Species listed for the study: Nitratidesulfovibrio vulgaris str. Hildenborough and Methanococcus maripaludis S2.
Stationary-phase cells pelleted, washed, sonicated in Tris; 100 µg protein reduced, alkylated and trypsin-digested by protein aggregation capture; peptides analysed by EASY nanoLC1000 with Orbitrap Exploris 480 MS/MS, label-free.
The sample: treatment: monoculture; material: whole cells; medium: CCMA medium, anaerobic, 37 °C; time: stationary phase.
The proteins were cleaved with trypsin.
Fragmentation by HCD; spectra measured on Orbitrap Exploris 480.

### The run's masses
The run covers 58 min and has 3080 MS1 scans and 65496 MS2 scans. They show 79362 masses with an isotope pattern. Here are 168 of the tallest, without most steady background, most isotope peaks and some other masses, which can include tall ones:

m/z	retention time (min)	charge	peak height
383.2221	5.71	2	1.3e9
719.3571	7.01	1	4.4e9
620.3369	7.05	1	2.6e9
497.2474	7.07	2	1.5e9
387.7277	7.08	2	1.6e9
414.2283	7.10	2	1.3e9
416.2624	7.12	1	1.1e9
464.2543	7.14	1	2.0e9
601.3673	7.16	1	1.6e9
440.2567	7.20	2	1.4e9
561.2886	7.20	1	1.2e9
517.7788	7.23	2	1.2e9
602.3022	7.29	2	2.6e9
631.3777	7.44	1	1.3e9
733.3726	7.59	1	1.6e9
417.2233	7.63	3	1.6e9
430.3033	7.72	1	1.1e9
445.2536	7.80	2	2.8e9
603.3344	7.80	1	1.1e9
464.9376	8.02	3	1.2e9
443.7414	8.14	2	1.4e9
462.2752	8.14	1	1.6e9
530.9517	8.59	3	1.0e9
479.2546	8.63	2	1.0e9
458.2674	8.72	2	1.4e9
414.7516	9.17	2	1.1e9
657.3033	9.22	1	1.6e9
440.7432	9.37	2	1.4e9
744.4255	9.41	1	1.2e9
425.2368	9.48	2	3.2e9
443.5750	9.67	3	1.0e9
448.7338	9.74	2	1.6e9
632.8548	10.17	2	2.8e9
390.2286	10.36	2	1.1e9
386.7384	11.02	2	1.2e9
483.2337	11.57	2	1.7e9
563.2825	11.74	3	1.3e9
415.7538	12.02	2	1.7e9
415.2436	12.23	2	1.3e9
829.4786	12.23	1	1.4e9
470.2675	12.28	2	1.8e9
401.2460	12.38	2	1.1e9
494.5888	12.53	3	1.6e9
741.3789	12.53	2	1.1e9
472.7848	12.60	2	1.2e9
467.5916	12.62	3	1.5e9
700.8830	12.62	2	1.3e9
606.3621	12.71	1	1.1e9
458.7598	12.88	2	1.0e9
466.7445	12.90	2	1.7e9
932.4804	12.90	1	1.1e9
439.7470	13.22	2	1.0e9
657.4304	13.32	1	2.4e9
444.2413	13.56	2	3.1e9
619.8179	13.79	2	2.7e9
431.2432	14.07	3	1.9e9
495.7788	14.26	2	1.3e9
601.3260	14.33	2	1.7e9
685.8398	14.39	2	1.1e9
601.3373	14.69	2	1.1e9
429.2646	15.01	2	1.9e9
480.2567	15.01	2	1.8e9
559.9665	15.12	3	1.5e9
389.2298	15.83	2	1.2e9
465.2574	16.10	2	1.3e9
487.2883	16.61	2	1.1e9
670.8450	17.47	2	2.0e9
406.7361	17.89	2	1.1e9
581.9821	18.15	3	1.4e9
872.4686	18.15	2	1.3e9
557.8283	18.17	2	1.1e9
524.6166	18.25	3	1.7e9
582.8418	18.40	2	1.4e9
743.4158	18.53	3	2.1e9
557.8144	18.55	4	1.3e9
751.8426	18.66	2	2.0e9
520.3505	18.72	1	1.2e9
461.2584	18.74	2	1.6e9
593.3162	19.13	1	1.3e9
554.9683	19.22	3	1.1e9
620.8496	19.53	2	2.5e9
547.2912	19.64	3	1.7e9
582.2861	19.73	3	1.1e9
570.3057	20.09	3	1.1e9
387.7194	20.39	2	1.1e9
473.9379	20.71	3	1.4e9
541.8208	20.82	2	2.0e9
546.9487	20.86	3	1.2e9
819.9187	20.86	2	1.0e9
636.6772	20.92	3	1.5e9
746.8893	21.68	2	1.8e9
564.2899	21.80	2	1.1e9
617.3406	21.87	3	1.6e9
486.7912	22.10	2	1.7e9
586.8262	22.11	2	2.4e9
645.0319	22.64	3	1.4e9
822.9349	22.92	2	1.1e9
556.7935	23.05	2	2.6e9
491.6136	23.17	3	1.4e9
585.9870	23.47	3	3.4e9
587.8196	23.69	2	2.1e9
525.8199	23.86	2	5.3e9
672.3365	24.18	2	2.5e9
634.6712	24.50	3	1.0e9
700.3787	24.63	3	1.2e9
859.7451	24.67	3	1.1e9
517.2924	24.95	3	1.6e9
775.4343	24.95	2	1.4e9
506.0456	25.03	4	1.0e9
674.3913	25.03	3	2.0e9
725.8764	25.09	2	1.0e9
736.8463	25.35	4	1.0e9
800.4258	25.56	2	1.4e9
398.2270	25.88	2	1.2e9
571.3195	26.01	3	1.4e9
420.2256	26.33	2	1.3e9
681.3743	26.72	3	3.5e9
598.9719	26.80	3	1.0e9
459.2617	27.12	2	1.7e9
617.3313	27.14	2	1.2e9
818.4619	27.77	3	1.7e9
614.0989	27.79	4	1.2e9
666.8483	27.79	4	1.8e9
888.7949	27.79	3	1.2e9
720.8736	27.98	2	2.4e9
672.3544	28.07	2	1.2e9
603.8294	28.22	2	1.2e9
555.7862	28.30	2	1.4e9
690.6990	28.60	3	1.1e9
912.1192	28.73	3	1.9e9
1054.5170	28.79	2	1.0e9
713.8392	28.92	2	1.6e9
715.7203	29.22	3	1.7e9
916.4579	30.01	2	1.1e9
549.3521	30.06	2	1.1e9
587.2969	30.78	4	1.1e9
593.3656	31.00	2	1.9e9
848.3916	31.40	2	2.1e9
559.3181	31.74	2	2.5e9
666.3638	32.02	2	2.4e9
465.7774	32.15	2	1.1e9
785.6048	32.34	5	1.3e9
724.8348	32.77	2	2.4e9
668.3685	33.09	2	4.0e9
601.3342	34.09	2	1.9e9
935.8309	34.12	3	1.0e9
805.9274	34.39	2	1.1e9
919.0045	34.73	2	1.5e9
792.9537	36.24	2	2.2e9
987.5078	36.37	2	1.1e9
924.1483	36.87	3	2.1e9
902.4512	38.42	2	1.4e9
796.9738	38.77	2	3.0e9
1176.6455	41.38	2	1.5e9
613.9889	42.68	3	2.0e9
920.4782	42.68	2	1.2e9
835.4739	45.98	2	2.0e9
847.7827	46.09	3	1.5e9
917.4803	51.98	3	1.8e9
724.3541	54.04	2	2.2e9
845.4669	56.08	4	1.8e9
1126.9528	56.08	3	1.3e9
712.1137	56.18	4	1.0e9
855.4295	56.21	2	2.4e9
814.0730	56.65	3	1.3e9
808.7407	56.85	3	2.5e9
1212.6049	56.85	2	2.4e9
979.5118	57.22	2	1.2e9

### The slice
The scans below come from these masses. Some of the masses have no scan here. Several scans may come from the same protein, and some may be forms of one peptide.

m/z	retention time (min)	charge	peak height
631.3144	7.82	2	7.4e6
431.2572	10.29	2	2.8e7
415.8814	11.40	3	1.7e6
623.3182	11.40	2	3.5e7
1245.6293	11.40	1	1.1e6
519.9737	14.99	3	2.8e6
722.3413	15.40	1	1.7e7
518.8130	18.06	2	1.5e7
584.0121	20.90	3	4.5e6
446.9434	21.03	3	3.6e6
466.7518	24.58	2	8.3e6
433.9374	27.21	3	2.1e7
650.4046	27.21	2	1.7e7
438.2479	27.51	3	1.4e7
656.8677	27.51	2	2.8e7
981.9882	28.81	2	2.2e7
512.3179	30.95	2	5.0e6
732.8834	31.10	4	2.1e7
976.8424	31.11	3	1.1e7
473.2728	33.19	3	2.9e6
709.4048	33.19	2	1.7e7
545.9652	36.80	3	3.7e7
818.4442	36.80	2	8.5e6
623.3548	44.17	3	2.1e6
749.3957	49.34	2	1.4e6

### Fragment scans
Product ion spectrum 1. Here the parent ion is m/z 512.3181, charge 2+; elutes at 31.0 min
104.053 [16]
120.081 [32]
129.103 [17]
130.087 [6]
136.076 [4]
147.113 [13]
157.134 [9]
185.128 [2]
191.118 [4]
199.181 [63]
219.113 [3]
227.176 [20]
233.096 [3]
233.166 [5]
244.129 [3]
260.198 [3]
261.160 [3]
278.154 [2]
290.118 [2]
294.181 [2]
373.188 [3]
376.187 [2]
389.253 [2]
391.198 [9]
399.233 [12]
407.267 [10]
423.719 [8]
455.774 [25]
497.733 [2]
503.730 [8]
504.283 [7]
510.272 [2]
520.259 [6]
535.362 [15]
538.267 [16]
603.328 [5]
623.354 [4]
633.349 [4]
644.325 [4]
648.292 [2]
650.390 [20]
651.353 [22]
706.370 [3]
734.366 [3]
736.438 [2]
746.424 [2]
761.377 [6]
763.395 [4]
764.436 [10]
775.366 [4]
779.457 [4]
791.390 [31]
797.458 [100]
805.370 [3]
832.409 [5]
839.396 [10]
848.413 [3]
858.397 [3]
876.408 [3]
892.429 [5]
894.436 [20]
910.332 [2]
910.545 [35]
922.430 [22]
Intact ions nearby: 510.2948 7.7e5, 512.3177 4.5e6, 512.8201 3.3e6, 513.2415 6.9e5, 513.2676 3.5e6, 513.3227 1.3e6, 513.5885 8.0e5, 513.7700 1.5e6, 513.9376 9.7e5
Explained peaks: y1+ = 147.113 | y2+ = 260.198 | y3+ = 407.267 | y4+ = 535.362 | y5+ = 650.390 | y6+ = 797.458 | y6++ = 399.233 | y7+ = 910.545 | y7++ = 455.774 | b2+ = 227.176 | b6+ = 764.436 | y1-H2O+ = 129.103 | y1-NH3+ = 130.087 | y3-H2O+ = 389.253 | b6-H2O+ = 746.424 | a2+ = 199.181 | a6+ = 736.438 | internal LF-CO = 233.166 | internal DK = 244.129 | internal LF = 261.160 | internal LFD = 376.187 | internal FDK = 391.198 | internal LFDK = 504.283 | internal FDKF = 538.267 | imm F = 120.081
Candidate: ILFDKFLK, 0.99

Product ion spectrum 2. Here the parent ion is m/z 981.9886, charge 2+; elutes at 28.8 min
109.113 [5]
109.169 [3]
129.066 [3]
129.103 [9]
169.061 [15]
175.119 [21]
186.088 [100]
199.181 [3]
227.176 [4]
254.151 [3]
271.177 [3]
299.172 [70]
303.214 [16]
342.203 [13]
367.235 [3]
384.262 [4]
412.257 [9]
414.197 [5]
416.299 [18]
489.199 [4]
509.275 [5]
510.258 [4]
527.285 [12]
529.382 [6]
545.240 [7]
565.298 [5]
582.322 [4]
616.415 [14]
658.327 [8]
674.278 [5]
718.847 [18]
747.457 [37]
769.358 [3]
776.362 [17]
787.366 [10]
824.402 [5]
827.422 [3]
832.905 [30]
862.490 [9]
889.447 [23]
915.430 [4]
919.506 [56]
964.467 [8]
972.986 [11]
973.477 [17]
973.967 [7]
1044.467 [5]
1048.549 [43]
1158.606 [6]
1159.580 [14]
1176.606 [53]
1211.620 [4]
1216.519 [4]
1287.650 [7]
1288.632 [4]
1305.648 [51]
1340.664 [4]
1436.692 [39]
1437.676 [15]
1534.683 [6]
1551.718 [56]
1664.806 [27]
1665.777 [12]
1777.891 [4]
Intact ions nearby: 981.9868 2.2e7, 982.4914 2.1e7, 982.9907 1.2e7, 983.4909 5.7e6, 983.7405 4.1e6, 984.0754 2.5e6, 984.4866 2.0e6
Explained peaks: none
Candidate: unknown

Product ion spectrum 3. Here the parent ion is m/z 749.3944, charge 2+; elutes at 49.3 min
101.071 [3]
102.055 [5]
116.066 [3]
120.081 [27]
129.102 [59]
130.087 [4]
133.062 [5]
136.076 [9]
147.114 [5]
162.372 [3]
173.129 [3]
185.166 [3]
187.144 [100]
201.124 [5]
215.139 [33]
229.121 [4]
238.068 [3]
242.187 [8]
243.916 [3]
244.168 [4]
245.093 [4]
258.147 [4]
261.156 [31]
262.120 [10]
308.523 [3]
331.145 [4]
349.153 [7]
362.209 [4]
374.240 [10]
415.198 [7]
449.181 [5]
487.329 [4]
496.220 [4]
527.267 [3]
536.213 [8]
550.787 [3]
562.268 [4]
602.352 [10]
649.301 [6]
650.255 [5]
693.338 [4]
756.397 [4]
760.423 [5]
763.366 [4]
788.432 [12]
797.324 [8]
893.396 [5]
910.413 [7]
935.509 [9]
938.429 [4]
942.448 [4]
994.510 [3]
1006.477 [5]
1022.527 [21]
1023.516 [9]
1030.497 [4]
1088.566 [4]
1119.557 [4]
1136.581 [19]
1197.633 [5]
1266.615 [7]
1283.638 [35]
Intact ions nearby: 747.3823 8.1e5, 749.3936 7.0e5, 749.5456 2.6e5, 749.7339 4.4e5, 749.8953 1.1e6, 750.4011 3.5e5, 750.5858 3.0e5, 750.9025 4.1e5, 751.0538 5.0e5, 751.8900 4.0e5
Explained peaks: y1+ = 133.062 | y2+ = 261.156 | y3+ = 374.240 | y4+ = 487.329 | y5+ = 602.352 | y6+ = 788.432 | y7+ = 935.509 | y8+ = 1022.527 | y9+ = 1136.581 | y10+ = 1283.638 | b2+ = 215.139 | b3+ = 362.209 | y9-NH3+ = 1119.557 | y10-NH3+ = 1266.615 | a2+ = 187.144 | internal DI-CO = 201.124 | internal DI = 229.121 | internal IK = 242.187 | internal FN = 262.120 | internal FNS = 349.153 | internal WDI = 415.198 | internal FWD = 449.181 | internal FNSF = 496.220 | internal SFWD = 536.213 | internal FWDI = 562.268 | imm F = 120.081
Candidate: TIFNSFWDIIKN, 0.50 or TLFNSFWDIIKN, 0.50
These differ only by I and L, which have the same mass.

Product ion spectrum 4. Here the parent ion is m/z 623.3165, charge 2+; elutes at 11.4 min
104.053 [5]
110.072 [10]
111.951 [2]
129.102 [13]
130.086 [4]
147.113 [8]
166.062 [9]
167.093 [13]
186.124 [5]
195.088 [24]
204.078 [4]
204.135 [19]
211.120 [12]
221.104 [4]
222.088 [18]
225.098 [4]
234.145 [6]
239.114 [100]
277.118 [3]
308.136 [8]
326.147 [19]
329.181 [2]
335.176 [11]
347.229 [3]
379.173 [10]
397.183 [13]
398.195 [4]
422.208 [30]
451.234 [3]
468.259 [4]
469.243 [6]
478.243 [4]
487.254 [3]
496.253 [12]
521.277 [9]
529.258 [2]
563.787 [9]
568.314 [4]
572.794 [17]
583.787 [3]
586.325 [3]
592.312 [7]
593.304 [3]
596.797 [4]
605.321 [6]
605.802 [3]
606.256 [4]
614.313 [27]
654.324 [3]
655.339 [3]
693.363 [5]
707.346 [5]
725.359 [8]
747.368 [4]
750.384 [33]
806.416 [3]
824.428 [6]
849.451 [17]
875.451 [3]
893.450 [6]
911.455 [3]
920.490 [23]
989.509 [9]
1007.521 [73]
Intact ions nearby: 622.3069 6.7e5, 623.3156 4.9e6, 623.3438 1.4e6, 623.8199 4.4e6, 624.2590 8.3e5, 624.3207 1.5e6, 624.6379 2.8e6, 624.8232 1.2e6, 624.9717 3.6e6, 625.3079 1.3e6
Explained peaks: y1+ = 147.113 | y2+ = 204.135 | y3+ = 335.176 | y4+ = 422.208 | y5+ = 521.277 | y6+ = 592.312 | y7+ = 693.363 | y8+ = 750.384 | y9+ = 849.451 | y10+ = 920.490 | y11+ = 1007.521 | y12++ = 572.794 | b2+ = 239.114 | b3+ = 326.147 | b4+ = 397.183 | b5+ = 496.253 | b7+ = 654.324 | b8+ = 725.359 | b9+ = 824.428 | b10+ = 911.455 | y1-H2O+ = 129.102 | y1-NH3+ = 130.086 | y2-H2O+ = 186.124 | y11-H2O+ = 989.509 | y12-H2O++ = 563.787 | b2-H2O+ = 221.104 | b3-H2O+ = 308.136 | b4-H2O+ = 379.173 | b5-H2O+ = 478.243 | b8-H2O+ = 707.346 | b9-H2O+ = 806.416 | b10-H2O+ = 893.450 | a2+ = 211.120 | a5+ = 468.259 | p-H2O++ = 614.313 | internal HS = 225.098 | internal AVGT = 329.181 | imm M = 104.053 | imm H = 110.072
Candidate: THSAVGTAVSMGK, 0.99

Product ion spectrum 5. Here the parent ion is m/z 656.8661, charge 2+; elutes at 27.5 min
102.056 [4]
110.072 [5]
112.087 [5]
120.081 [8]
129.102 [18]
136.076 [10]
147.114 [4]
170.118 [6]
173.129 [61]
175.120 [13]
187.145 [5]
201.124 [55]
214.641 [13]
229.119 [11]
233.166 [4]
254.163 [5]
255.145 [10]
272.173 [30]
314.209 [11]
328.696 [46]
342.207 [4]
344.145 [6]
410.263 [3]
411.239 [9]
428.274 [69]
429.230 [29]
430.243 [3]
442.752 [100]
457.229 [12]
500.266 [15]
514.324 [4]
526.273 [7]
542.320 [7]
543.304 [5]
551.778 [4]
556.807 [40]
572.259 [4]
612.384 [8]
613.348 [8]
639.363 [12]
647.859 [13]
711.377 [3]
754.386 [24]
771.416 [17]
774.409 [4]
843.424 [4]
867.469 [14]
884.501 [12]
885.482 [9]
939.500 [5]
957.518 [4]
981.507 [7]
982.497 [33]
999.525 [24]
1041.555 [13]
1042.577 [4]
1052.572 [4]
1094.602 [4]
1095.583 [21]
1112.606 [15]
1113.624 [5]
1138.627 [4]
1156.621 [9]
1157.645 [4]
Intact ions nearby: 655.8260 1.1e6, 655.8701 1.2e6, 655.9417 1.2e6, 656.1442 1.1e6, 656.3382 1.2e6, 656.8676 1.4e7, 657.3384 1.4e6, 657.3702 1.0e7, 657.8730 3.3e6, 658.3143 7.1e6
Explained peaks: y1+ = 175.120 | y2+ = 272.173 | y3+ = 428.274 | y4+ = 543.304 | y5++ = 328.696 | y6+ = 771.416 | y7+ = 884.501 | y7++ = 442.752 | y8+ = 999.525 | y8++ = 500.266 | y9+ = 1112.606 | y9++ = 556.807 | y10++ = 613.348 | b2+ = 201.124 | b3+ = 314.209 | b5+ = 542.320 | b9+ = 1041.555 | y2-H2O+ = 254.163 | y2-NH3+ = 255.145 | y3-H2O+ = 410.263 | y4-NH3+ = 526.273 | y5-NH3+ = 639.363 | y6-NH3+ = 754.386 | y7-NH3+ = 867.469 | y8-H2O+ = 981.507 | y8-NH3+ = 982.497 | y9-H2O+ = 1094.602 | y9-NH3+ = 1095.583 | a2+ = 173.129 | a5+ = 514.324 | p-H2O++ = 647.859 | internal ID = 229.119 | internal DID = 344.145 | internal IDID = 457.229 | imm R-NH3 = 112.087
Candidate: SIIDIDLDRPR, 0.99

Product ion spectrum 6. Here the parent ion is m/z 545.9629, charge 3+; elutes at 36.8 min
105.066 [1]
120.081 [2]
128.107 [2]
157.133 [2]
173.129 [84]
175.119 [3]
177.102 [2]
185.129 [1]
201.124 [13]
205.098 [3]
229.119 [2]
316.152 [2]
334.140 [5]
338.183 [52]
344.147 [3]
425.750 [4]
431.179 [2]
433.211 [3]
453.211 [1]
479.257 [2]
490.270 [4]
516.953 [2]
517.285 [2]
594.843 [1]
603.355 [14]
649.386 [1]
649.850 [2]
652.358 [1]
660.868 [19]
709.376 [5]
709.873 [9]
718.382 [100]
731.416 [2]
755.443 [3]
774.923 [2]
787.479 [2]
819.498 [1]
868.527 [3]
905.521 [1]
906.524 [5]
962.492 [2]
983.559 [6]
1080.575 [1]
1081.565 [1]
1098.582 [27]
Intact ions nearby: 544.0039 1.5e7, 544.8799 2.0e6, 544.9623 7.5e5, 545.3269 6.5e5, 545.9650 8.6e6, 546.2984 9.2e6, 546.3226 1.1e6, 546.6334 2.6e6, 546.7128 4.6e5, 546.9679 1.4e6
Explained peaks: y1+ = 175.119 | y2+ = 338.183 | y3+ = 453.211 | y6++ = 425.750 | y7++ = 490.270 | y9++ = 603.355 | y10++ = 660.868 | y11++ = 718.382 | y11+++ = 479.257 | y12++ = 774.923 | y12+++ = 516.953 | b2+ = 201.124 | b3+ = 316.152 | b4+ = 431.179 | b11++ = 649.850 | y9-NH3++ = 594.843 | y10-NH3++ = 652.358 | y11-H2O++ = 709.376 | y11-NH3++ = 709.873 | a2+ = 173.129 | internal ID = 229.119 | internal IDD = 344.147 | y12+++ isotope = 517.285
Candidate: SIDDLIEKIRDYR, 0.99

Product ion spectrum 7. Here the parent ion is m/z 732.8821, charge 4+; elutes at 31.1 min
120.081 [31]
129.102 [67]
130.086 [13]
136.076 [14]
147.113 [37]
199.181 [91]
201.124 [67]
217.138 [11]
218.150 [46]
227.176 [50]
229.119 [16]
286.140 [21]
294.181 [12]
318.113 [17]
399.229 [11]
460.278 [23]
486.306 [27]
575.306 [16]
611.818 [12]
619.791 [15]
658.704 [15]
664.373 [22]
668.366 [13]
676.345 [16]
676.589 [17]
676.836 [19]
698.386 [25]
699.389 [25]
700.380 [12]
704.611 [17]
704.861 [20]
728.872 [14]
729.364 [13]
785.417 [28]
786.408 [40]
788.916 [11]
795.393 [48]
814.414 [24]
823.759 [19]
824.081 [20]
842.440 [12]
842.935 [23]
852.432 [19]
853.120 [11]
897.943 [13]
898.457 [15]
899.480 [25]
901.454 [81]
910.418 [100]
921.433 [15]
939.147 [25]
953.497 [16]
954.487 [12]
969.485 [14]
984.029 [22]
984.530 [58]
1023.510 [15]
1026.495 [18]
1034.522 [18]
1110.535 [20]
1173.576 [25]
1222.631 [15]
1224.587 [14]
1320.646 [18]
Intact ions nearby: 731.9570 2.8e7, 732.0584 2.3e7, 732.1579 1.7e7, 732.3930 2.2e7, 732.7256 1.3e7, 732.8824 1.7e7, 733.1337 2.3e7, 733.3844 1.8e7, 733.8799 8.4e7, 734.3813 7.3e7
Explained peaks: y1+ = 147.113 | y2+ = 218.150 | y4+ = 460.278 | y5+ = 575.306 | y7+ = 795.393 | y8+ = 910.418 | y9+ = 1023.510 | y10+ = 1110.535 | y11+ = 1224.587 | y12++ = 676.836 | y16++ = 897.943 | y18++ = 1026.495 | y22+++ = 852.432 | y23+++ = 901.454 | y23++++ = 676.345 | y24+++ = 939.147 | y24++++ = 704.611 | b2+ = 227.176 | b13++ = 788.916 | b16++ = 953.497 | b20+++ = 785.417 | b21+++ = 823.759 | y1-H2O+ = 129.102 | y1-NH3+ = 130.086 | y2-NH3+ = 201.124 | a2+ = 199.181 | internal ID = 229.119 | internal IDG = 286.140 | imm F = 120.081 | imm Y = 136.076 | y24++++ isotope = 704.861
Candidate: ILFDKFLKENNVDKNSIDGYDIEAK, 0.99
Probably co-isolated: MLGIDRGPEGFFK (2+, m/z 733.88): y2+ = 294.181 | b9+ = 969.485 | b11+ = 1173.576 | y11+ = 1222.631 | b12+ = 1320.646

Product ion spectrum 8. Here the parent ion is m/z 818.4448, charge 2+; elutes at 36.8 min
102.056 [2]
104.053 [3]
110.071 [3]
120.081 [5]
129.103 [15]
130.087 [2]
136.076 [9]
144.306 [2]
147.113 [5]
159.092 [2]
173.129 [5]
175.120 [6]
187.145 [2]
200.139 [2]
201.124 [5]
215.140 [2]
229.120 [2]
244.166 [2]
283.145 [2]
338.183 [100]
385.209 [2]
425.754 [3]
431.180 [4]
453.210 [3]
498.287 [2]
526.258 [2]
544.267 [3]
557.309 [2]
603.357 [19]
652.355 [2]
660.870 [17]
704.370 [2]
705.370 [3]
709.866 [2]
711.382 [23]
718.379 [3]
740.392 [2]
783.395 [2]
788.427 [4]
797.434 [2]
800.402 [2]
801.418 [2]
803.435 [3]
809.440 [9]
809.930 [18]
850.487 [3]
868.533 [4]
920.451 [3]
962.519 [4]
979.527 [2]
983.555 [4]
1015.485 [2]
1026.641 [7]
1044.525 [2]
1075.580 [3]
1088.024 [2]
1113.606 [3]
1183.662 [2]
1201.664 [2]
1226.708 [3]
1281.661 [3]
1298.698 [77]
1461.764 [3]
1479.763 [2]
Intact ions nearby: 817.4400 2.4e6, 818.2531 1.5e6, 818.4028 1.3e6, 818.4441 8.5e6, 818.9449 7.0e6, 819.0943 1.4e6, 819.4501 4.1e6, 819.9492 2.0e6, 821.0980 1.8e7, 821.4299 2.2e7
The same neutral mass as scan 6, at another charge and at about the same time. The peaks in common include that scan's b4+, y1+, y2+, y3+, y6++, y9++, y10++ and y11++.
Explained peaks: y1+ = 175.120 | y2+ = 338.183 | y3+ = 453.210 | y6+ = 850.487 | y6++ = 425.754 | y7+ = 979.527 | y9++ = 603.357 | y10++ = 660.870 | y11++ = 718.379 | b2+ = 201.124 | b4+ = 431.180 | b5+ = 544.267 | b10+ = 1183.662 | b11+ = 1298.698 | b12+ = 1461.764 | y5-NH3+ = 705.370 | y10-NH3++ = 652.355 | y11-NH3++ = 709.866 | b5-H2O+ = 526.258 | b11-NH3+ = 1281.661 | a2+ = 173.129 | p-H2O++ = 809.440 | p-NH3++ = 809.930 | internal ID = 229.120 | imm E = 102.056 | imm Y = 136.076
Candidate: SIDDLIEKIRDYR, 0.99

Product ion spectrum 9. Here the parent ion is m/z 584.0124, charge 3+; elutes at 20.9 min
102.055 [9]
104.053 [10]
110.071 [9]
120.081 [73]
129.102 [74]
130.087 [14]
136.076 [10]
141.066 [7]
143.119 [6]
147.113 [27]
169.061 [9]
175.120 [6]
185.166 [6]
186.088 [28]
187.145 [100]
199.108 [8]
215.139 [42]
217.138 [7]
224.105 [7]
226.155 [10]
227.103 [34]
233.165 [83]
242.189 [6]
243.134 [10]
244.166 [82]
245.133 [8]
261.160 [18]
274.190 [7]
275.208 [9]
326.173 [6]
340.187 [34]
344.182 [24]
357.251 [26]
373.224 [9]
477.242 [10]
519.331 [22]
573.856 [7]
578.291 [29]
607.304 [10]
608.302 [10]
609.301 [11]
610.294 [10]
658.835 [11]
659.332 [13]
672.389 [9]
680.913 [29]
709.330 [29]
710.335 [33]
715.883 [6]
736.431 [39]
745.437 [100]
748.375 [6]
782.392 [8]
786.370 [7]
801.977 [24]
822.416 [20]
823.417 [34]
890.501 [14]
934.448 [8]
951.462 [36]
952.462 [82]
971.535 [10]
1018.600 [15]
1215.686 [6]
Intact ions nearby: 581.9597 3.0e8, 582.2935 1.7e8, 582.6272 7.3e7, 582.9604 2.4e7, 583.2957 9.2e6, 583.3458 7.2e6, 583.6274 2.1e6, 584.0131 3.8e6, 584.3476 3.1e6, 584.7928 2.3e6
Explained peaks: y1+ = 147.113 | y2+ = 275.208 | y4+ = 519.331 | y7+ = 890.501 | y8+ = 1018.600 | y11++ = 680.913 | y12++ = 745.437 | y13++ = 801.977 | b2+ = 261.160 | y1-H2O+ = 129.102 | y1-NH3+ = 130.087 | y12-H2O++ = 736.431 | a2+ = 233.165 | internal ELP = 340.187 | internal PFK = 373.224 | imm E = 102.055 | imm F = 120.081
Candidate: FIETLKKEELPFKK, 0.99
Probably co-isolated: TIELMTTSNR (2+, m/z 583.30): y1+ = 175.120 | b2+ = 215.139 | b3+ = 344.182 | y4+ = 477.242 | y5+ = 578.291 | y6+ = 709.330 | y7+ = 822.416 | y8+ = 951.462

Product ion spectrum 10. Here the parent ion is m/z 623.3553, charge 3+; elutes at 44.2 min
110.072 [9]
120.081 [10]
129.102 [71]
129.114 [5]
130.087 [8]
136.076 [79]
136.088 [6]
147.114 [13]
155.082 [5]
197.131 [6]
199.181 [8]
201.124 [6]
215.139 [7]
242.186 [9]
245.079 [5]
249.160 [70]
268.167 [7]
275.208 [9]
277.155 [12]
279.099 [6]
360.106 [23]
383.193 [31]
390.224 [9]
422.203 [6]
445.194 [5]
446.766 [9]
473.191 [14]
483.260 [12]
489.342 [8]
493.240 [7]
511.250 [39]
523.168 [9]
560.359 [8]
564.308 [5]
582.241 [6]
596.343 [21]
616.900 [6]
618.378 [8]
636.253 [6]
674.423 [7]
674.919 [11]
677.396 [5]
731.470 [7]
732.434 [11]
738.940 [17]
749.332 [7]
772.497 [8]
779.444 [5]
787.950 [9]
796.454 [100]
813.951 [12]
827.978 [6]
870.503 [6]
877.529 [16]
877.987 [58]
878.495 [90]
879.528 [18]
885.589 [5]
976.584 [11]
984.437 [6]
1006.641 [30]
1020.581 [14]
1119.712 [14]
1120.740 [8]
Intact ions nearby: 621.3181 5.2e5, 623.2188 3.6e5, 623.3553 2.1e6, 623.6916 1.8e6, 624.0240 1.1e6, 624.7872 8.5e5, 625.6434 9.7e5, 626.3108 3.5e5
Explained peaks: y1+ = 147.114 | y2+ = 275.208 | y4+ = 489.342 | y5+ = 618.378 | y6+ = 731.470 | y8+ = 1006.641 | y9+ = 1119.712 | y9++ = 560.359 | y10++ = 616.900 | y11++ = 674.423 | y12++ = 738.940 | y13++ = 796.454 | y14++ = 877.987 | b2+ = 277.155 | b5+ = 636.253 | b6+ = 749.332 | y1-H2O+ = 129.102 | y1-NH3+ = 130.087 | y13-NH3++ = 787.950 | a2+ = 249.160 | internal TL-H2O = 197.131 | internal TL = 215.139 | internal IK = 242.186 | internal DE = 245.079 | internal YD = 279.099 | internal DED = 360.106 | internal DEDI = 473.191 | internal YDED = 523.168 | imm F = 120.081 | imm Y = 136.076 | y11++ isotope = 674.919 | y14++ isotope = 878.495
Candidate: LYDEDIIKFIETLKK, 0.99

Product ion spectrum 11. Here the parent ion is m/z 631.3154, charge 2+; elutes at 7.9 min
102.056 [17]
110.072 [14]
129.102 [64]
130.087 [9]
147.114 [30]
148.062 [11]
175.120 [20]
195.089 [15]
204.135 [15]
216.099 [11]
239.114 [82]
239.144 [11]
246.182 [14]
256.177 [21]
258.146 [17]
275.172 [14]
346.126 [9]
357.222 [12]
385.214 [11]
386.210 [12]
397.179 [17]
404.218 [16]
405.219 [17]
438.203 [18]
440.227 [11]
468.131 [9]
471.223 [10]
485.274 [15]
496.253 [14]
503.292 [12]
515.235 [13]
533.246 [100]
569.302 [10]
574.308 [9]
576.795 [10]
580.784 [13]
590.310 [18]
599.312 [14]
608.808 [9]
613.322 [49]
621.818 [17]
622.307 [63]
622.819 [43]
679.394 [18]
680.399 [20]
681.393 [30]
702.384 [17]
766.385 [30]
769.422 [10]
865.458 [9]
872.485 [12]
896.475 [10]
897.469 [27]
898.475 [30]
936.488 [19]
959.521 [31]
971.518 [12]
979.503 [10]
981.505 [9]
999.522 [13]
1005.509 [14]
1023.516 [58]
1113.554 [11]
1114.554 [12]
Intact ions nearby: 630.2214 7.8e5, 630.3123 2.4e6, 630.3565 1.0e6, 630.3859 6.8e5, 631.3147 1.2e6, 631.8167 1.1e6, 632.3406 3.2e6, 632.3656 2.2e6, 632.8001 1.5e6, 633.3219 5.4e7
Compared with scan 4, the neutral mass is about 16.00 Da heavier. Recurring here: that scan's b2+, b4+, b5+, y1+ and y2+. Moved by the same mass: that scan's y4+ to 438.203, y8+ to 766.385, y9+ to 865.458, y10+ to 936.488, y11+ to 1023.516.
Explained peaks: y1+ = 147.114 | y2+ = 204.135 | y4+ = 438.203 | y8+ = 766.385 | y9+ = 865.458 | y10+ = 936.488 | y11+ = 1023.516 | y12++ = 580.784 | b2+ = 239.114 | b4+ = 397.179 | b5+ = 496.253 | y1-H2O+ = 129.102 | y1-NH3+ = 130.087 | y8-CH4SO+ = 702.384 | y10-CH4SO+ = 872.485 | y11-CH4SO+ = 959.521 | y11-H2O+ = 1005.509 | p-H2O++ = 622.307 | internal SAV = 258.146 | imm H = 110.072
Candidate: THSAVGTAVSM(ox)GK, 0.99

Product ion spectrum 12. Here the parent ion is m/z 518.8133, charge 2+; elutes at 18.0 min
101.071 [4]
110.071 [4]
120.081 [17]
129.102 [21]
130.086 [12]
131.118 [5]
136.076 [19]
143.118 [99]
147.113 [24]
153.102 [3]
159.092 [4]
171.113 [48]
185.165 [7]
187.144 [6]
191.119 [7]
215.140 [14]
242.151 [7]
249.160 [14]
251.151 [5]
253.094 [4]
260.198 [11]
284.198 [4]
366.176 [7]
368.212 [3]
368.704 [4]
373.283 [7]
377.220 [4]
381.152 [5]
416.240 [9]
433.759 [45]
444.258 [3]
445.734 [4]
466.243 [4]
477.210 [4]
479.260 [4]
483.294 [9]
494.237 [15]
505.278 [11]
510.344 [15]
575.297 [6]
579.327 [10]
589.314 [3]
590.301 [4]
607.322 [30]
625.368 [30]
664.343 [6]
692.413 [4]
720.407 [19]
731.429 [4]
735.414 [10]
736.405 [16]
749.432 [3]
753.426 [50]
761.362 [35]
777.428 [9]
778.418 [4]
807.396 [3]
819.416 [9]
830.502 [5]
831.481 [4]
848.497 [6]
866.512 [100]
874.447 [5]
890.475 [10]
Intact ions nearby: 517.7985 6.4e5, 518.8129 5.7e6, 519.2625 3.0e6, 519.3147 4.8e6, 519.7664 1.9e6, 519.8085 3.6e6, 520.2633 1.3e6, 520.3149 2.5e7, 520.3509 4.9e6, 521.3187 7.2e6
Explained peaks: y1+ = 147.113 | y2+ = 260.198 | y3+ = 373.283 | y4+ = 510.344 | y5+ = 625.368 | y6+ = 753.426 | y6++ = 377.220 | y7+ = 866.512 | y7++ = 433.759 | y8++ = 483.294 | b2+ = 171.113 | b3+ = 284.198 | b6+ = 664.343 | b7+ = 777.428 | y1-H2O+ = 129.102 | y1-NH3+ = 130.086 | y6-H2O+ = 735.414 | y6-NH3+ = 736.405 | y6-H2O++ = 368.212 | y6-NH3++ = 368.704 | y7-H2O+ = 848.497 | b2-H2O+ = 153.102 | a2+ = 143.118 | a7+ = 749.432 | internal LQ = 242.151 | internal HL = 251.151 | internal DH = 253.094 | internal DHL = 366.176 | internal QDH = 381.152 | internal DHLL = 479.260 | internal LQDH = 494.237 | imm Q = 101.071 | imm H = 110.071
Candidate: AVLQDHLLK, 0.99

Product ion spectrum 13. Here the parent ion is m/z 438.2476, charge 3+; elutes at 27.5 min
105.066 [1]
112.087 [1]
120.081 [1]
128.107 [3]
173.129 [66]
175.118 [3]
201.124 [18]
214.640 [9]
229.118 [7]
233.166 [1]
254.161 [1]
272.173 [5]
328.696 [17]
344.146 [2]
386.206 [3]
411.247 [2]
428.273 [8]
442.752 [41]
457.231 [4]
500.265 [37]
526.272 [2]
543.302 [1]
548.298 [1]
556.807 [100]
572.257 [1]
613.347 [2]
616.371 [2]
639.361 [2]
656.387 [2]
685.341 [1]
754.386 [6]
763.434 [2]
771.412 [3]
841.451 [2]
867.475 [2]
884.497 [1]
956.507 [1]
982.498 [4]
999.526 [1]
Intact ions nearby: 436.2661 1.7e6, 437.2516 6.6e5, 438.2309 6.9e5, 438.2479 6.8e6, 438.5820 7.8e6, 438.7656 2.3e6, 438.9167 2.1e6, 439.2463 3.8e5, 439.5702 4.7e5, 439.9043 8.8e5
The same neutral mass as scan 5, at another charge and at about the same time. Recurring here: scan 5's y5++, y6+, y7+, y7++, y8+, y8++, y9++ and y10++.
Explained peaks: y1+ = 175.118 | y2+ = 272.173 | y3+ = 428.273 | y3++ = 214.640 | y4+ = 543.302 | y5+ = 656.387 | y5++ = 328.696 | y6+ = 771.412 | y6++ = 386.206 | y7+ = 884.497 | y7++ = 442.752 | y8+ = 999.526 | y8++ = 500.265 | y9++ = 556.807 | y10++ = 613.347 | b2+ = 201.124 | y2-H2O+ = 254.161 | y3-NH3+ = 411.247 | y4-NH3+ = 526.272 | y5-NH3+ = 639.361 | y6-NH3+ = 754.386 | y7-NH3+ = 867.475 | y8-NH3+ = 982.498 | y9-NH3++ = 548.298 | a2+ = 173.129 | internal ID = 229.118 | internal DID = 344.146 | internal IDID = 457.231 | imm R-NH3 = 112.087
Candidate: SIIDIDLDRPR, 0.99

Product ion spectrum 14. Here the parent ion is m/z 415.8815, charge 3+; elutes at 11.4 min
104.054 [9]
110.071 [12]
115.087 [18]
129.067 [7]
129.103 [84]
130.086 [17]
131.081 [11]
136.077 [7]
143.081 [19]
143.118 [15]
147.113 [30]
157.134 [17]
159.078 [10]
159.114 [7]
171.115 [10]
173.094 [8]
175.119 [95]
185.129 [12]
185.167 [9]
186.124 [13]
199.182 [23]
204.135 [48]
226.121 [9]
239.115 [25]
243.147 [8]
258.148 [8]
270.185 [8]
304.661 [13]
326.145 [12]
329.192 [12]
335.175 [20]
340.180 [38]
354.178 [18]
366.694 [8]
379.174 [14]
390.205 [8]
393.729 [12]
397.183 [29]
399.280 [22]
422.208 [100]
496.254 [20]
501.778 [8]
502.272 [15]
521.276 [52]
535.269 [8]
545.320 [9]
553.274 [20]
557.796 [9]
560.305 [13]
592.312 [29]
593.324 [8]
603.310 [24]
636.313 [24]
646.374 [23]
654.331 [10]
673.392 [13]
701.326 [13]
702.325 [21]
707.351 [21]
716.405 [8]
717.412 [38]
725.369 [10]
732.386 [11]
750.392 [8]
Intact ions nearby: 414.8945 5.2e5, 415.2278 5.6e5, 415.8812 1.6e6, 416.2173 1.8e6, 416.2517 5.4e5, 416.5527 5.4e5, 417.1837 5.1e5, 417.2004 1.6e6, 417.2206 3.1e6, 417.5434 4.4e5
Same neutral mass as scan 4, at another charge and at about the same time. Shared peaks include that scan's b5+, y1+, y2+, y3+, y4+, y5+, y6+ and y8+.
Explained peaks: y1+ = 147.113 | y2+ = 204.135 | y3+ = 335.175 | y4+ = 422.208 | y5+ = 521.276 | y6+ = 592.312 | y8+ = 750.392 | b2+ = 239.115 | b3+ = 326.145 | b4+ = 397.183 | b5+ = 496.254 | b6+ = 553.274 | y1-H2O+ = 129.103 | y1-NH3+ = 130.086 | y2-H2O+ = 186.124 | y8-H2O++ = 366.694 | b4-H2O+ = 379.174 | b6-H2O+ = 535.269 | b7-H2O+ = 636.313 | b8-H2O+ = 707.351 | b8-H2O++ = 354.178 | internal SA-CO = 131.081 | internal AV-CO = 143.118 | internal SA = 159.078 | internal AV = 171.115 | internal TA = 173.094 | imm M = 104.054 | imm H = 110.071
Candidate: THSAVGTAVSMGK, 0.99

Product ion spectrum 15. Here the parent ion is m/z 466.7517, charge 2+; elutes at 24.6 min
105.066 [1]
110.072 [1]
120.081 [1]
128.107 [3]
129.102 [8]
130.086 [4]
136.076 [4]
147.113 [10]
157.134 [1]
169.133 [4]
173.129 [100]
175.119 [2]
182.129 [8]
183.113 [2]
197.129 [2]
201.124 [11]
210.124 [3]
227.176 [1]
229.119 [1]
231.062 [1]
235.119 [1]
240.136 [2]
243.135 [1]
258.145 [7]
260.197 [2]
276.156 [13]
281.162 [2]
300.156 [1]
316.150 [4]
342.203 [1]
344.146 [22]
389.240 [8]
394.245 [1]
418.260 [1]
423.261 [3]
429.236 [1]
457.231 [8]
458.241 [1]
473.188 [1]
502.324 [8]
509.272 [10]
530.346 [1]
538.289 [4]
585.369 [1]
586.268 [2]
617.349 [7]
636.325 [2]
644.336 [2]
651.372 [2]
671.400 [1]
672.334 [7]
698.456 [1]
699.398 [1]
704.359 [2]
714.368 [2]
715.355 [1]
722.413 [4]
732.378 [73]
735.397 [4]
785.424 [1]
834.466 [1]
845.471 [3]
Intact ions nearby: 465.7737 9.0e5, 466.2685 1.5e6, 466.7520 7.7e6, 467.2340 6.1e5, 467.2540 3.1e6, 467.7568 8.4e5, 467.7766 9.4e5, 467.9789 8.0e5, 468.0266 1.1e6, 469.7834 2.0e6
Explained peaks: y1+ = 147.113 | y2+ = 276.156 | y3+ = 389.240 | y4+ = 502.324 | y5+ = 617.349 | y6+ = 732.378 | b2+ = 201.124 | b3+ = 316.150 | y1-H2O+ = 129.102 | y1-NH3+ = 130.086 | y2-H2O+ = 258.145 | y6-H2O+ = 714.368 | y6-NH3+ = 715.355 | b2-H2O+ = 183.113 | a2+ = 173.129 | p-NH3++ = 458.241 | internal LI = 227.176 | internal ID = 229.119 | internal DD = 231.062 | internal IE = 243.135 | internal DLI = 342.203 | internal IDD = 344.146 | internal IDDL = 457.231
Candidate: SIDDLIEK, 0.99

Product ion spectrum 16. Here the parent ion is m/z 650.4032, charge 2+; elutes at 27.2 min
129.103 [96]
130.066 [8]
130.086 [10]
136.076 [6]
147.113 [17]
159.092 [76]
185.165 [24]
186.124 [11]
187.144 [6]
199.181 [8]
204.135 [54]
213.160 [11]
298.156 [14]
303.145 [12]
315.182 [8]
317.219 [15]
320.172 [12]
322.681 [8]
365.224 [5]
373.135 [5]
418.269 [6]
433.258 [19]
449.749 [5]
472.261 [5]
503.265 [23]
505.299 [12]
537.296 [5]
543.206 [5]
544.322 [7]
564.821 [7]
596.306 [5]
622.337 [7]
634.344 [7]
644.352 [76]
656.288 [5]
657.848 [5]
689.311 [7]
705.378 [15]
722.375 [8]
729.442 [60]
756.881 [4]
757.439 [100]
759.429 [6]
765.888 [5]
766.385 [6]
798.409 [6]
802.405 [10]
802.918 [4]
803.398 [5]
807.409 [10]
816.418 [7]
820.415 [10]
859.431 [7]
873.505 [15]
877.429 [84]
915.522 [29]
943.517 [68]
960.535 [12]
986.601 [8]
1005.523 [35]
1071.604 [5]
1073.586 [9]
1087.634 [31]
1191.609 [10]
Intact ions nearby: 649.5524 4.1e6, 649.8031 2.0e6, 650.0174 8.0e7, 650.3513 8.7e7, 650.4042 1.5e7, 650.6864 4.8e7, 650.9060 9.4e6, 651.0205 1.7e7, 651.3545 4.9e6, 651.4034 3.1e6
Explained peaks: y1+ = 147.113 | y8+ = 873.505 | y10+ = 1087.634 | y10++ = 544.322 | b2+ = 213.160 | y1-H2O+ = 129.103 | y1-NH3+ = 130.086 | a2+ = 185.165
Candidate: IVTLDEIGLKAK, 0.90
Probably co-isolated: YRIPNIWKGDAESTIGK (3+, m/z 650.02): y2+ = 204.135 | y3+ = 317.219 | b2+ = 320.172 | y4+ = 418.269 | b3+ = 433.258 | y5+ = 505.299 | y6+ = 634.344 | b5+ = 644.352 | y7+ = 705.378 | b6+ = 757.439 | y9+ = 877.429 | b7+ = 943.517 | y10+ = 1005.523 | y11+ = 1191.609

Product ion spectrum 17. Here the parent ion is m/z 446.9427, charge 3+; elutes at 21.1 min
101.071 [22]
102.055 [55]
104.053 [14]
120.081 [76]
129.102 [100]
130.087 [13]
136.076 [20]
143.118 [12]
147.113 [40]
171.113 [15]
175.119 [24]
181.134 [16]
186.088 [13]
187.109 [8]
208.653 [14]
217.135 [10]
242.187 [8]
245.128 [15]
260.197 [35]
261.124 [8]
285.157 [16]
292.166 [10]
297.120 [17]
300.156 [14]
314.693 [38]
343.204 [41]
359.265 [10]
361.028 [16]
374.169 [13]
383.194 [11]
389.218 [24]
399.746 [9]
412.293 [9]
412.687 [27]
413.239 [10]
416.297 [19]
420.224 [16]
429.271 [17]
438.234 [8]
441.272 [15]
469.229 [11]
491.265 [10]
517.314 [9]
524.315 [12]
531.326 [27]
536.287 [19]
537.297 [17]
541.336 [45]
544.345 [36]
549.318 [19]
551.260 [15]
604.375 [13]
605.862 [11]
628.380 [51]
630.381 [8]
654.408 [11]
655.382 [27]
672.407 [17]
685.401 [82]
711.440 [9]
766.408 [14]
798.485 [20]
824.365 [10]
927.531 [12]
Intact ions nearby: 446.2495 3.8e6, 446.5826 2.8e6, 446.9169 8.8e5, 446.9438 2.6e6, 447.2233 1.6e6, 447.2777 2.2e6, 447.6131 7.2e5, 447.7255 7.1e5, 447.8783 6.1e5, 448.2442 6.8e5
Explained peaks: y1+ = 175.119 | y3+ = 416.297 | y3++ = 208.653 | y4+ = 531.326 | y5+ = 628.380 | y5++ = 314.693 | y6+ = 685.401 | y6++ = 343.204 | y7+ = 798.485 | y7++ = 399.746 | y8+ = 927.531 | y10++ = 549.318 | y11++ = 605.862 | b2+ = 242.187 | b4+ = 412.293 | b5+ = 541.336 | b7+ = 711.440 | p-NH3+++ = 441.272 | internal GIE = 300.156 | internal IGPD = 383.194 | internal LGIE = 413.239 | imm E = 102.055
Candidate: KLGIEIGPDLKR, 0.99
Probably co-isolated: KYPFEQGQVLK (3+, m/z 446.25): y1+ = 147.113 | y2+ = 260.197 | b2+ = 292.166 | y3+ = 359.265 | b3+ = 389.218 | b4+ = 536.287 | y5+ = 544.345 | y6+ = 672.407

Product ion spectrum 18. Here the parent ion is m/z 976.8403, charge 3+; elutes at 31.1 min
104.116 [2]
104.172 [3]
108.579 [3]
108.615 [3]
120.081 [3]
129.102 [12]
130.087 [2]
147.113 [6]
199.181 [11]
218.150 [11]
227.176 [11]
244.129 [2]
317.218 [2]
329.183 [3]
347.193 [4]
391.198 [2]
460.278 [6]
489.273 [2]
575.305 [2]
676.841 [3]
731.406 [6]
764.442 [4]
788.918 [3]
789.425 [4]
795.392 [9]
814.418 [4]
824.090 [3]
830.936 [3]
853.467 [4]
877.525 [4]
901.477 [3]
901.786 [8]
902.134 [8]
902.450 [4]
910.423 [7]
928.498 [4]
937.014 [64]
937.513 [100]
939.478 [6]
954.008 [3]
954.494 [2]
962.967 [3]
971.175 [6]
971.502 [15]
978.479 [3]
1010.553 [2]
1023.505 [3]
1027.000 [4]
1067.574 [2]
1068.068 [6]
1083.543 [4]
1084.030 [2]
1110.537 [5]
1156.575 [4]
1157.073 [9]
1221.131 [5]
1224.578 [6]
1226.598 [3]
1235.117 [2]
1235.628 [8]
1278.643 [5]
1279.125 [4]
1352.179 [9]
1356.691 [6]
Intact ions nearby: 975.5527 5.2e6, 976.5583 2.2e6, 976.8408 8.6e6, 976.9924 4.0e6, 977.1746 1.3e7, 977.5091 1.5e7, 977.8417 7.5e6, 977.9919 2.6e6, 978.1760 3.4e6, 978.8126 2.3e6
The same neutral mass as scan 7, in a different charge state and at about the same time. Shared peaks include that scan's y4+, y5+, y7+, y8+, y9+, y10+, y11+ and y12++.
Explained peaks: y1+ = 147.113 | y2+ = 218.150 | y3+ = 347.193 | y4+ = 460.278 | y5+ = 575.305 | y7+ = 795.392 | y8+ = 910.423 | y9+ = 1023.505 | y10+ = 1110.537 | y11+ = 1224.578 | y12++ = 676.841 | y20++ = 1156.575 | b2+ = 227.176 | b4+ = 489.273 | b6+ = 764.442 | b7+ = 877.525 | b12++ = 731.406 | b13++ = 788.918 | b18++ = 1067.574 | b21++ = 1235.117 | y1-H2O+ = 129.102 | y1-NH3+ = 130.087 | y3-H2O+ = 329.183 | b15-NH3++ = 901.477 | b21-NH3++ = 1226.598 | a2+ = 199.181 | p-NH3+++ = 971.175 | internal FDK = 391.198 | imm F = 120.081 | b13++ isotope = 789.425 | p-NH3+++ isotope = 971.502 | b18++ isotope = 1068.068 | y20++ isotope = 1157.073
Candidate: ILFDKFLKENNVDKNSIDGYDIEAK, 0.99

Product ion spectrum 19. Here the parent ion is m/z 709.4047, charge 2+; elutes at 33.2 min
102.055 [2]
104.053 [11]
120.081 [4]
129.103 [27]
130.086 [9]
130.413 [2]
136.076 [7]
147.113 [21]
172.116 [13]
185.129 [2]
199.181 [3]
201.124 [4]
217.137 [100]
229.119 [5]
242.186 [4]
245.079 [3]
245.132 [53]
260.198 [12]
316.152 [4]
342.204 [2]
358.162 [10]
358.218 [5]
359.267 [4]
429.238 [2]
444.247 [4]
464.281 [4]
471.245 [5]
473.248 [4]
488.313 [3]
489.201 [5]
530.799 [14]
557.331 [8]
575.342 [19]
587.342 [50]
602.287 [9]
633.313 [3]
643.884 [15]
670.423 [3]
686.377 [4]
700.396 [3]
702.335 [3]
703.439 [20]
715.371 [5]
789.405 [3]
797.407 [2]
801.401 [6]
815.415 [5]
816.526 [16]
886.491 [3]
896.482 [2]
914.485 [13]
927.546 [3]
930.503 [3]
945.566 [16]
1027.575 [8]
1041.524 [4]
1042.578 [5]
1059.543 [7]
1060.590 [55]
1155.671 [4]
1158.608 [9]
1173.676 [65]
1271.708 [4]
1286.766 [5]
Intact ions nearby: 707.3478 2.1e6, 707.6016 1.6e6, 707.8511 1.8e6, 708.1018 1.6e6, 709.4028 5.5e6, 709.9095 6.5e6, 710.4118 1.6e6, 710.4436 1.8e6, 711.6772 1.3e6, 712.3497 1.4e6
Explained peaks: y1+ = 147.113 | y2+ = 260.198 | y3+ = 359.267 | y4+ = 488.313 | y5+ = 575.342 | y6+ = 703.439 | y7+ = 816.526 | y8+ = 945.566 | y9+ = 1060.590 | y9++ = 530.799 | y10+ = 1173.676 | y10++ = 587.342 | y11+ = 1286.766 | y11++ = 643.884 | b2+ = 245.132 | b3+ = 358.218 | b4+ = 473.248 | b5+ = 602.287 | b6+ = 715.371 | b8+ = 930.503 | b9+ = 1059.543 | b10+ = 1158.608 | b11+ = 1271.708 | y1-H2O+ = 129.103 | y1-NH3+ = 130.086 | y2-H2O+ = 242.186 | y5-H2O+ = 557.331 | y8-H2O+ = 927.546 | y8-H2O++ = 464.281 | y9-H2O+ = 1042.578 | y10-H2O+ = 1155.671 | b9-H2O+ = 1041.524 | a2+ = 217.137 | p-H2O++ = 700.396 | internal ID-CO = 201.124 | internal ID = 229.119 | internal DE = 245.079 | internal SEV = 316.152 | internal IID = 342.204 | internal IDE = 358.162 | internal SEVL = 429.238 | internal KSEV = 444.247 | internal IIDE = 471.245 | imm E = 102.055 | imm M = 104.053
Candidate: MIIDELKSEVLK, 0.99

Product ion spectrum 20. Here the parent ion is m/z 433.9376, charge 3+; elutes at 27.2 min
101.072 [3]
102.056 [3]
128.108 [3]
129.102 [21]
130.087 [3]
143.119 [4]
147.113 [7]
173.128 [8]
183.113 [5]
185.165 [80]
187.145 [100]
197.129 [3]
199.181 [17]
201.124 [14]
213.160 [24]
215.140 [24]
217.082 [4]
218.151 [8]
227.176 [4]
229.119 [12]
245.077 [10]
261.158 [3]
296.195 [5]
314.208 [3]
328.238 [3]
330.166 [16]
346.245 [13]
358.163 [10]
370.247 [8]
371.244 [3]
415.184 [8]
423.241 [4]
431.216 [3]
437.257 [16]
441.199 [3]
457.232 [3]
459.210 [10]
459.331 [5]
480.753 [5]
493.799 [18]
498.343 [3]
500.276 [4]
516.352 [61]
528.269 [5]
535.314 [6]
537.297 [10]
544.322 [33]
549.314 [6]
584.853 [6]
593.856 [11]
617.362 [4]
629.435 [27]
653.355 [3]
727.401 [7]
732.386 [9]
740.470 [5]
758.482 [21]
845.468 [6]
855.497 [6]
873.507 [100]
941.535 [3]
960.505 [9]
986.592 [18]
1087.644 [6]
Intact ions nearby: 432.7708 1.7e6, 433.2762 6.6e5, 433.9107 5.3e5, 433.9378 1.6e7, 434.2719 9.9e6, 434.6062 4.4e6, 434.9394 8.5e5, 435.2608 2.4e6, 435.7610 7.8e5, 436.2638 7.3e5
The same neutral mass as scan 16, in a different charge state and at about the same time. Recurring here: that scan's b2+, y1+, y8+, y10+ and y10++.
Explained peaks: y1+ = 147.113 | y2+ = 218.151 | y3+ = 346.245 | y4+ = 459.331 | y5+ = 516.352 | y6+ = 629.435 | y7+ = 758.482 | y8+ = 873.507 | y8++ = 437.257 | y9+ = 986.592 | y9++ = 493.799 | y10+ = 1087.644 | y10++ = 544.322 | y11++ = 593.856 | b2+ = 213.160 | b3+ = 314.208 | y1-H2O+ = 129.102 | y1-NH3+ = 130.087 | y2-NH3+ = 201.124 | y3-H2O+ = 328.238 | y7-H2O+ = 740.470 | y8-H2O+ = 855.497 | y10-H2O++ = 535.314 | y11-H2O++ = 584.853 | b3-H2O+ = 296.195 | b6-H2O+ = 653.355 | a2+ = 185.165 | internal TL-CO = 187.145 | internal TL-H2O = 197.129 | internal TL = 215.140 | internal DE-CO = 217.082 | internal LD = 229.119 | internal DE = 245.077 | internal TLD = 330.166 | internal LDE = 358.163 | internal GLKA = 370.247 | internal DEIG = 415.184 | internal TLDE = 459.210 | imm E = 102.056
Candidate: IVTLDEIGLKAK, 0.99

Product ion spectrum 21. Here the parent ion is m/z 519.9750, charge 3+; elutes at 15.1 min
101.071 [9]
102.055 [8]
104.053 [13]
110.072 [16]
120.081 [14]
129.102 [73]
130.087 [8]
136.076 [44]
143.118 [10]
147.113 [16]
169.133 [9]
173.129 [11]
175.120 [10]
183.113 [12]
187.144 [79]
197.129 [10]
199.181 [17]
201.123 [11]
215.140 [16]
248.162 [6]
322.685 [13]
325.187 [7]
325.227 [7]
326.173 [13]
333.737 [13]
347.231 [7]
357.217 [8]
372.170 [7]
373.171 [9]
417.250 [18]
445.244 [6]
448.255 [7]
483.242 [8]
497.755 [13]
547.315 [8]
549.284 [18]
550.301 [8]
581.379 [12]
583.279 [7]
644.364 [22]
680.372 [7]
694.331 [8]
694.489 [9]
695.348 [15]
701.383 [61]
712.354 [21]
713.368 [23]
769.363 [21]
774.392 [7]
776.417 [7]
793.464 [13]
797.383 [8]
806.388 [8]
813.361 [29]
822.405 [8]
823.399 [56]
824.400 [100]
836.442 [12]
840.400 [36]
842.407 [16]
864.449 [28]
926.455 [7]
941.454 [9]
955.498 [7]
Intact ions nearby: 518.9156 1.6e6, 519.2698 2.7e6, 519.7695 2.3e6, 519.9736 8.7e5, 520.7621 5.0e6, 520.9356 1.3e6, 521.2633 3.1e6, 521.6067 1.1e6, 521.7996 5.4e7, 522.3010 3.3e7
Explained peaks: y1+ = 147.113 | y3+ = 347.231 | y5+ = 547.315 | y6+ = 644.364 | y6++ = 322.685 | y7+ = 701.383 | y8+ = 864.449 | b2++ = 129.102 | b5+ = 581.379 | y1-NH3+ = 130.087 | internal PLN = 325.187 | imm E = 102.055 | imm Y = 136.076
Candidate: KKPLNIYGPAETVK, 0.99

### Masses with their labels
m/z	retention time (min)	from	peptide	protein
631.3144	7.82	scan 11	THSAVGTAVSM(ox)GK	Molybdenum cofactor biosynthesis protein:MoeA N-terminal region, domain I and II:MoeA C-terminal, domain IV (Q6LZS8)
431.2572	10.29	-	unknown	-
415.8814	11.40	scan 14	THSAVGTAVSMGK	Molybdenum cofactor biosynthesis protein:MoeA N-terminal region, domain I and II:MoeA C-terminal, domain IV (Q6LZS8)
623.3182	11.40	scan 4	THSAVGTAVSMGK	Molybdenum cofactor biosynthesis protein:MoeA N-terminal region, domain I and II:MoeA C-terminal, domain IV (Q6LZS8)
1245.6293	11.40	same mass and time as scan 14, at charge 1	THSAVGTAVSMGK	Molybdenum cofactor biosynthesis protein:MoeA N-terminal region, domain I and II:MoeA C-terminal, domain IV (Q6LZS8)
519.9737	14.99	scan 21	KKPLNIYGPAETVK	rnz
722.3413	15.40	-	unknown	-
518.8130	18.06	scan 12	AVLQDHLLK	Molybdate/tungstate import ATP-binding protein WtpC (Q6LXZ5)
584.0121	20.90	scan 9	FIETLKKEELPFKK	Molybdenum cofactor biosynthesis protein:MoeA N-terminal region, domain I and II:MoeA C-terminal, domain IV (Q6LZS8)
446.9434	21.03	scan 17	KLGIEIGPDLKR	rnz
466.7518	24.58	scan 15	SIDDLIEK	Molybdenum cofactor biosynthesis protein:MoeA N-terminal region, domain I and II:MoeA C-terminal, domain IV (Q6LZS8)
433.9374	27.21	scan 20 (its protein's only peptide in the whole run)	IVTLDEIGLKAK	rpo12 (rests on one peptide)
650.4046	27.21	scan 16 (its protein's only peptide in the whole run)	IVTLDEIGLKAK	rpo12 (rests on one peptide)
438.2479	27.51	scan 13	SIIDIDLDRPR	Molybdate/tungstate import ATP-binding protein WtpC (Q6LXZ5)
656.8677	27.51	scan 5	SIIDIDLDRPR	Molybdate/tungstate import ATP-binding protein WtpC (Q6LXZ5)
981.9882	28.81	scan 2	unknown	-
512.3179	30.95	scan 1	ILFDKFLK	Molybdenum cofactor biosynthesis protein:MoeA N-terminal region, domain I and II:MoeA C-terminal, domain IV (Q6LZS8)
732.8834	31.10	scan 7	ILFDKFLKENNVDKNSIDGYDIEAK	Molybdenum cofactor biosynthesis protein:MoeA N-terminal region, domain I and II:MoeA C-terminal, domain IV (Q6LZS8)
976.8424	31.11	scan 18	ILFDKFLKENNVDKNSIDGYDIEAK	Molybdenum cofactor biosynthesis protein:MoeA N-terminal region, domain I and II:MoeA C-terminal, domain IV (Q6LZS8)
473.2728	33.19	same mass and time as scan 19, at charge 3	MIIDELKSEVLK	Molybdate/tungstate import ATP-binding protein WtpC (Q6LXZ5)
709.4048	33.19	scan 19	MIIDELKSEVLK	Molybdate/tungstate import ATP-binding protein WtpC (Q6LXZ5)
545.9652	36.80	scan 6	SIDDLIEKIRDYR	Molybdenum cofactor biosynthesis protein:MoeA N-terminal region, domain I and II:MoeA C-terminal, domain IV (Q6LZS8)
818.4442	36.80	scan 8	SIDDLIEKIRDYR	Molybdenum cofactor biosynthesis protein:MoeA N-terminal region, domain I and II:MoeA C-terminal, domain IV (Q6LZS8)
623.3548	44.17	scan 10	LYDEDIIKFIETLKK	Molybdenum cofactor biosynthesis protein:MoeA N-terminal region, domain I and II:MoeA C-terminal, domain IV (Q6LZS8)
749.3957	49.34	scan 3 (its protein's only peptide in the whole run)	TIFNSFWDIIKN (I or L uncertain)	Transcriptional regulator, TetR Family Member (Q6LYY9) (rests on one peptide)

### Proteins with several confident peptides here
- Scans 1, 4, 6, 7, 8, 9, 10, 11, 14, 15 and 18: 7 peptides of Molybdenum cofactor biosynthesis protein:MoeA N-terminal region, domain I and II:MoeA C-terminal, domain IV (MMP0545, Q6LZS8). These scans cover residues 488-500, 512-549 and 584-605 of its 616 residues.
- Scans 5, 12, 13 and 19: 3 peptides of Molybdate/tungstate import ATP-binding protein WtpC (MMP1198, Q6LXZ5). These scans cover residues 171-179, 217-227 and 240-251 of its 254 residues.
- Scans 17 and 21: 2 peptides of Ribonuclease Z (rnz, Q6LYT2). These scans cover residues 82-95 and 164-175 of its 308 residues.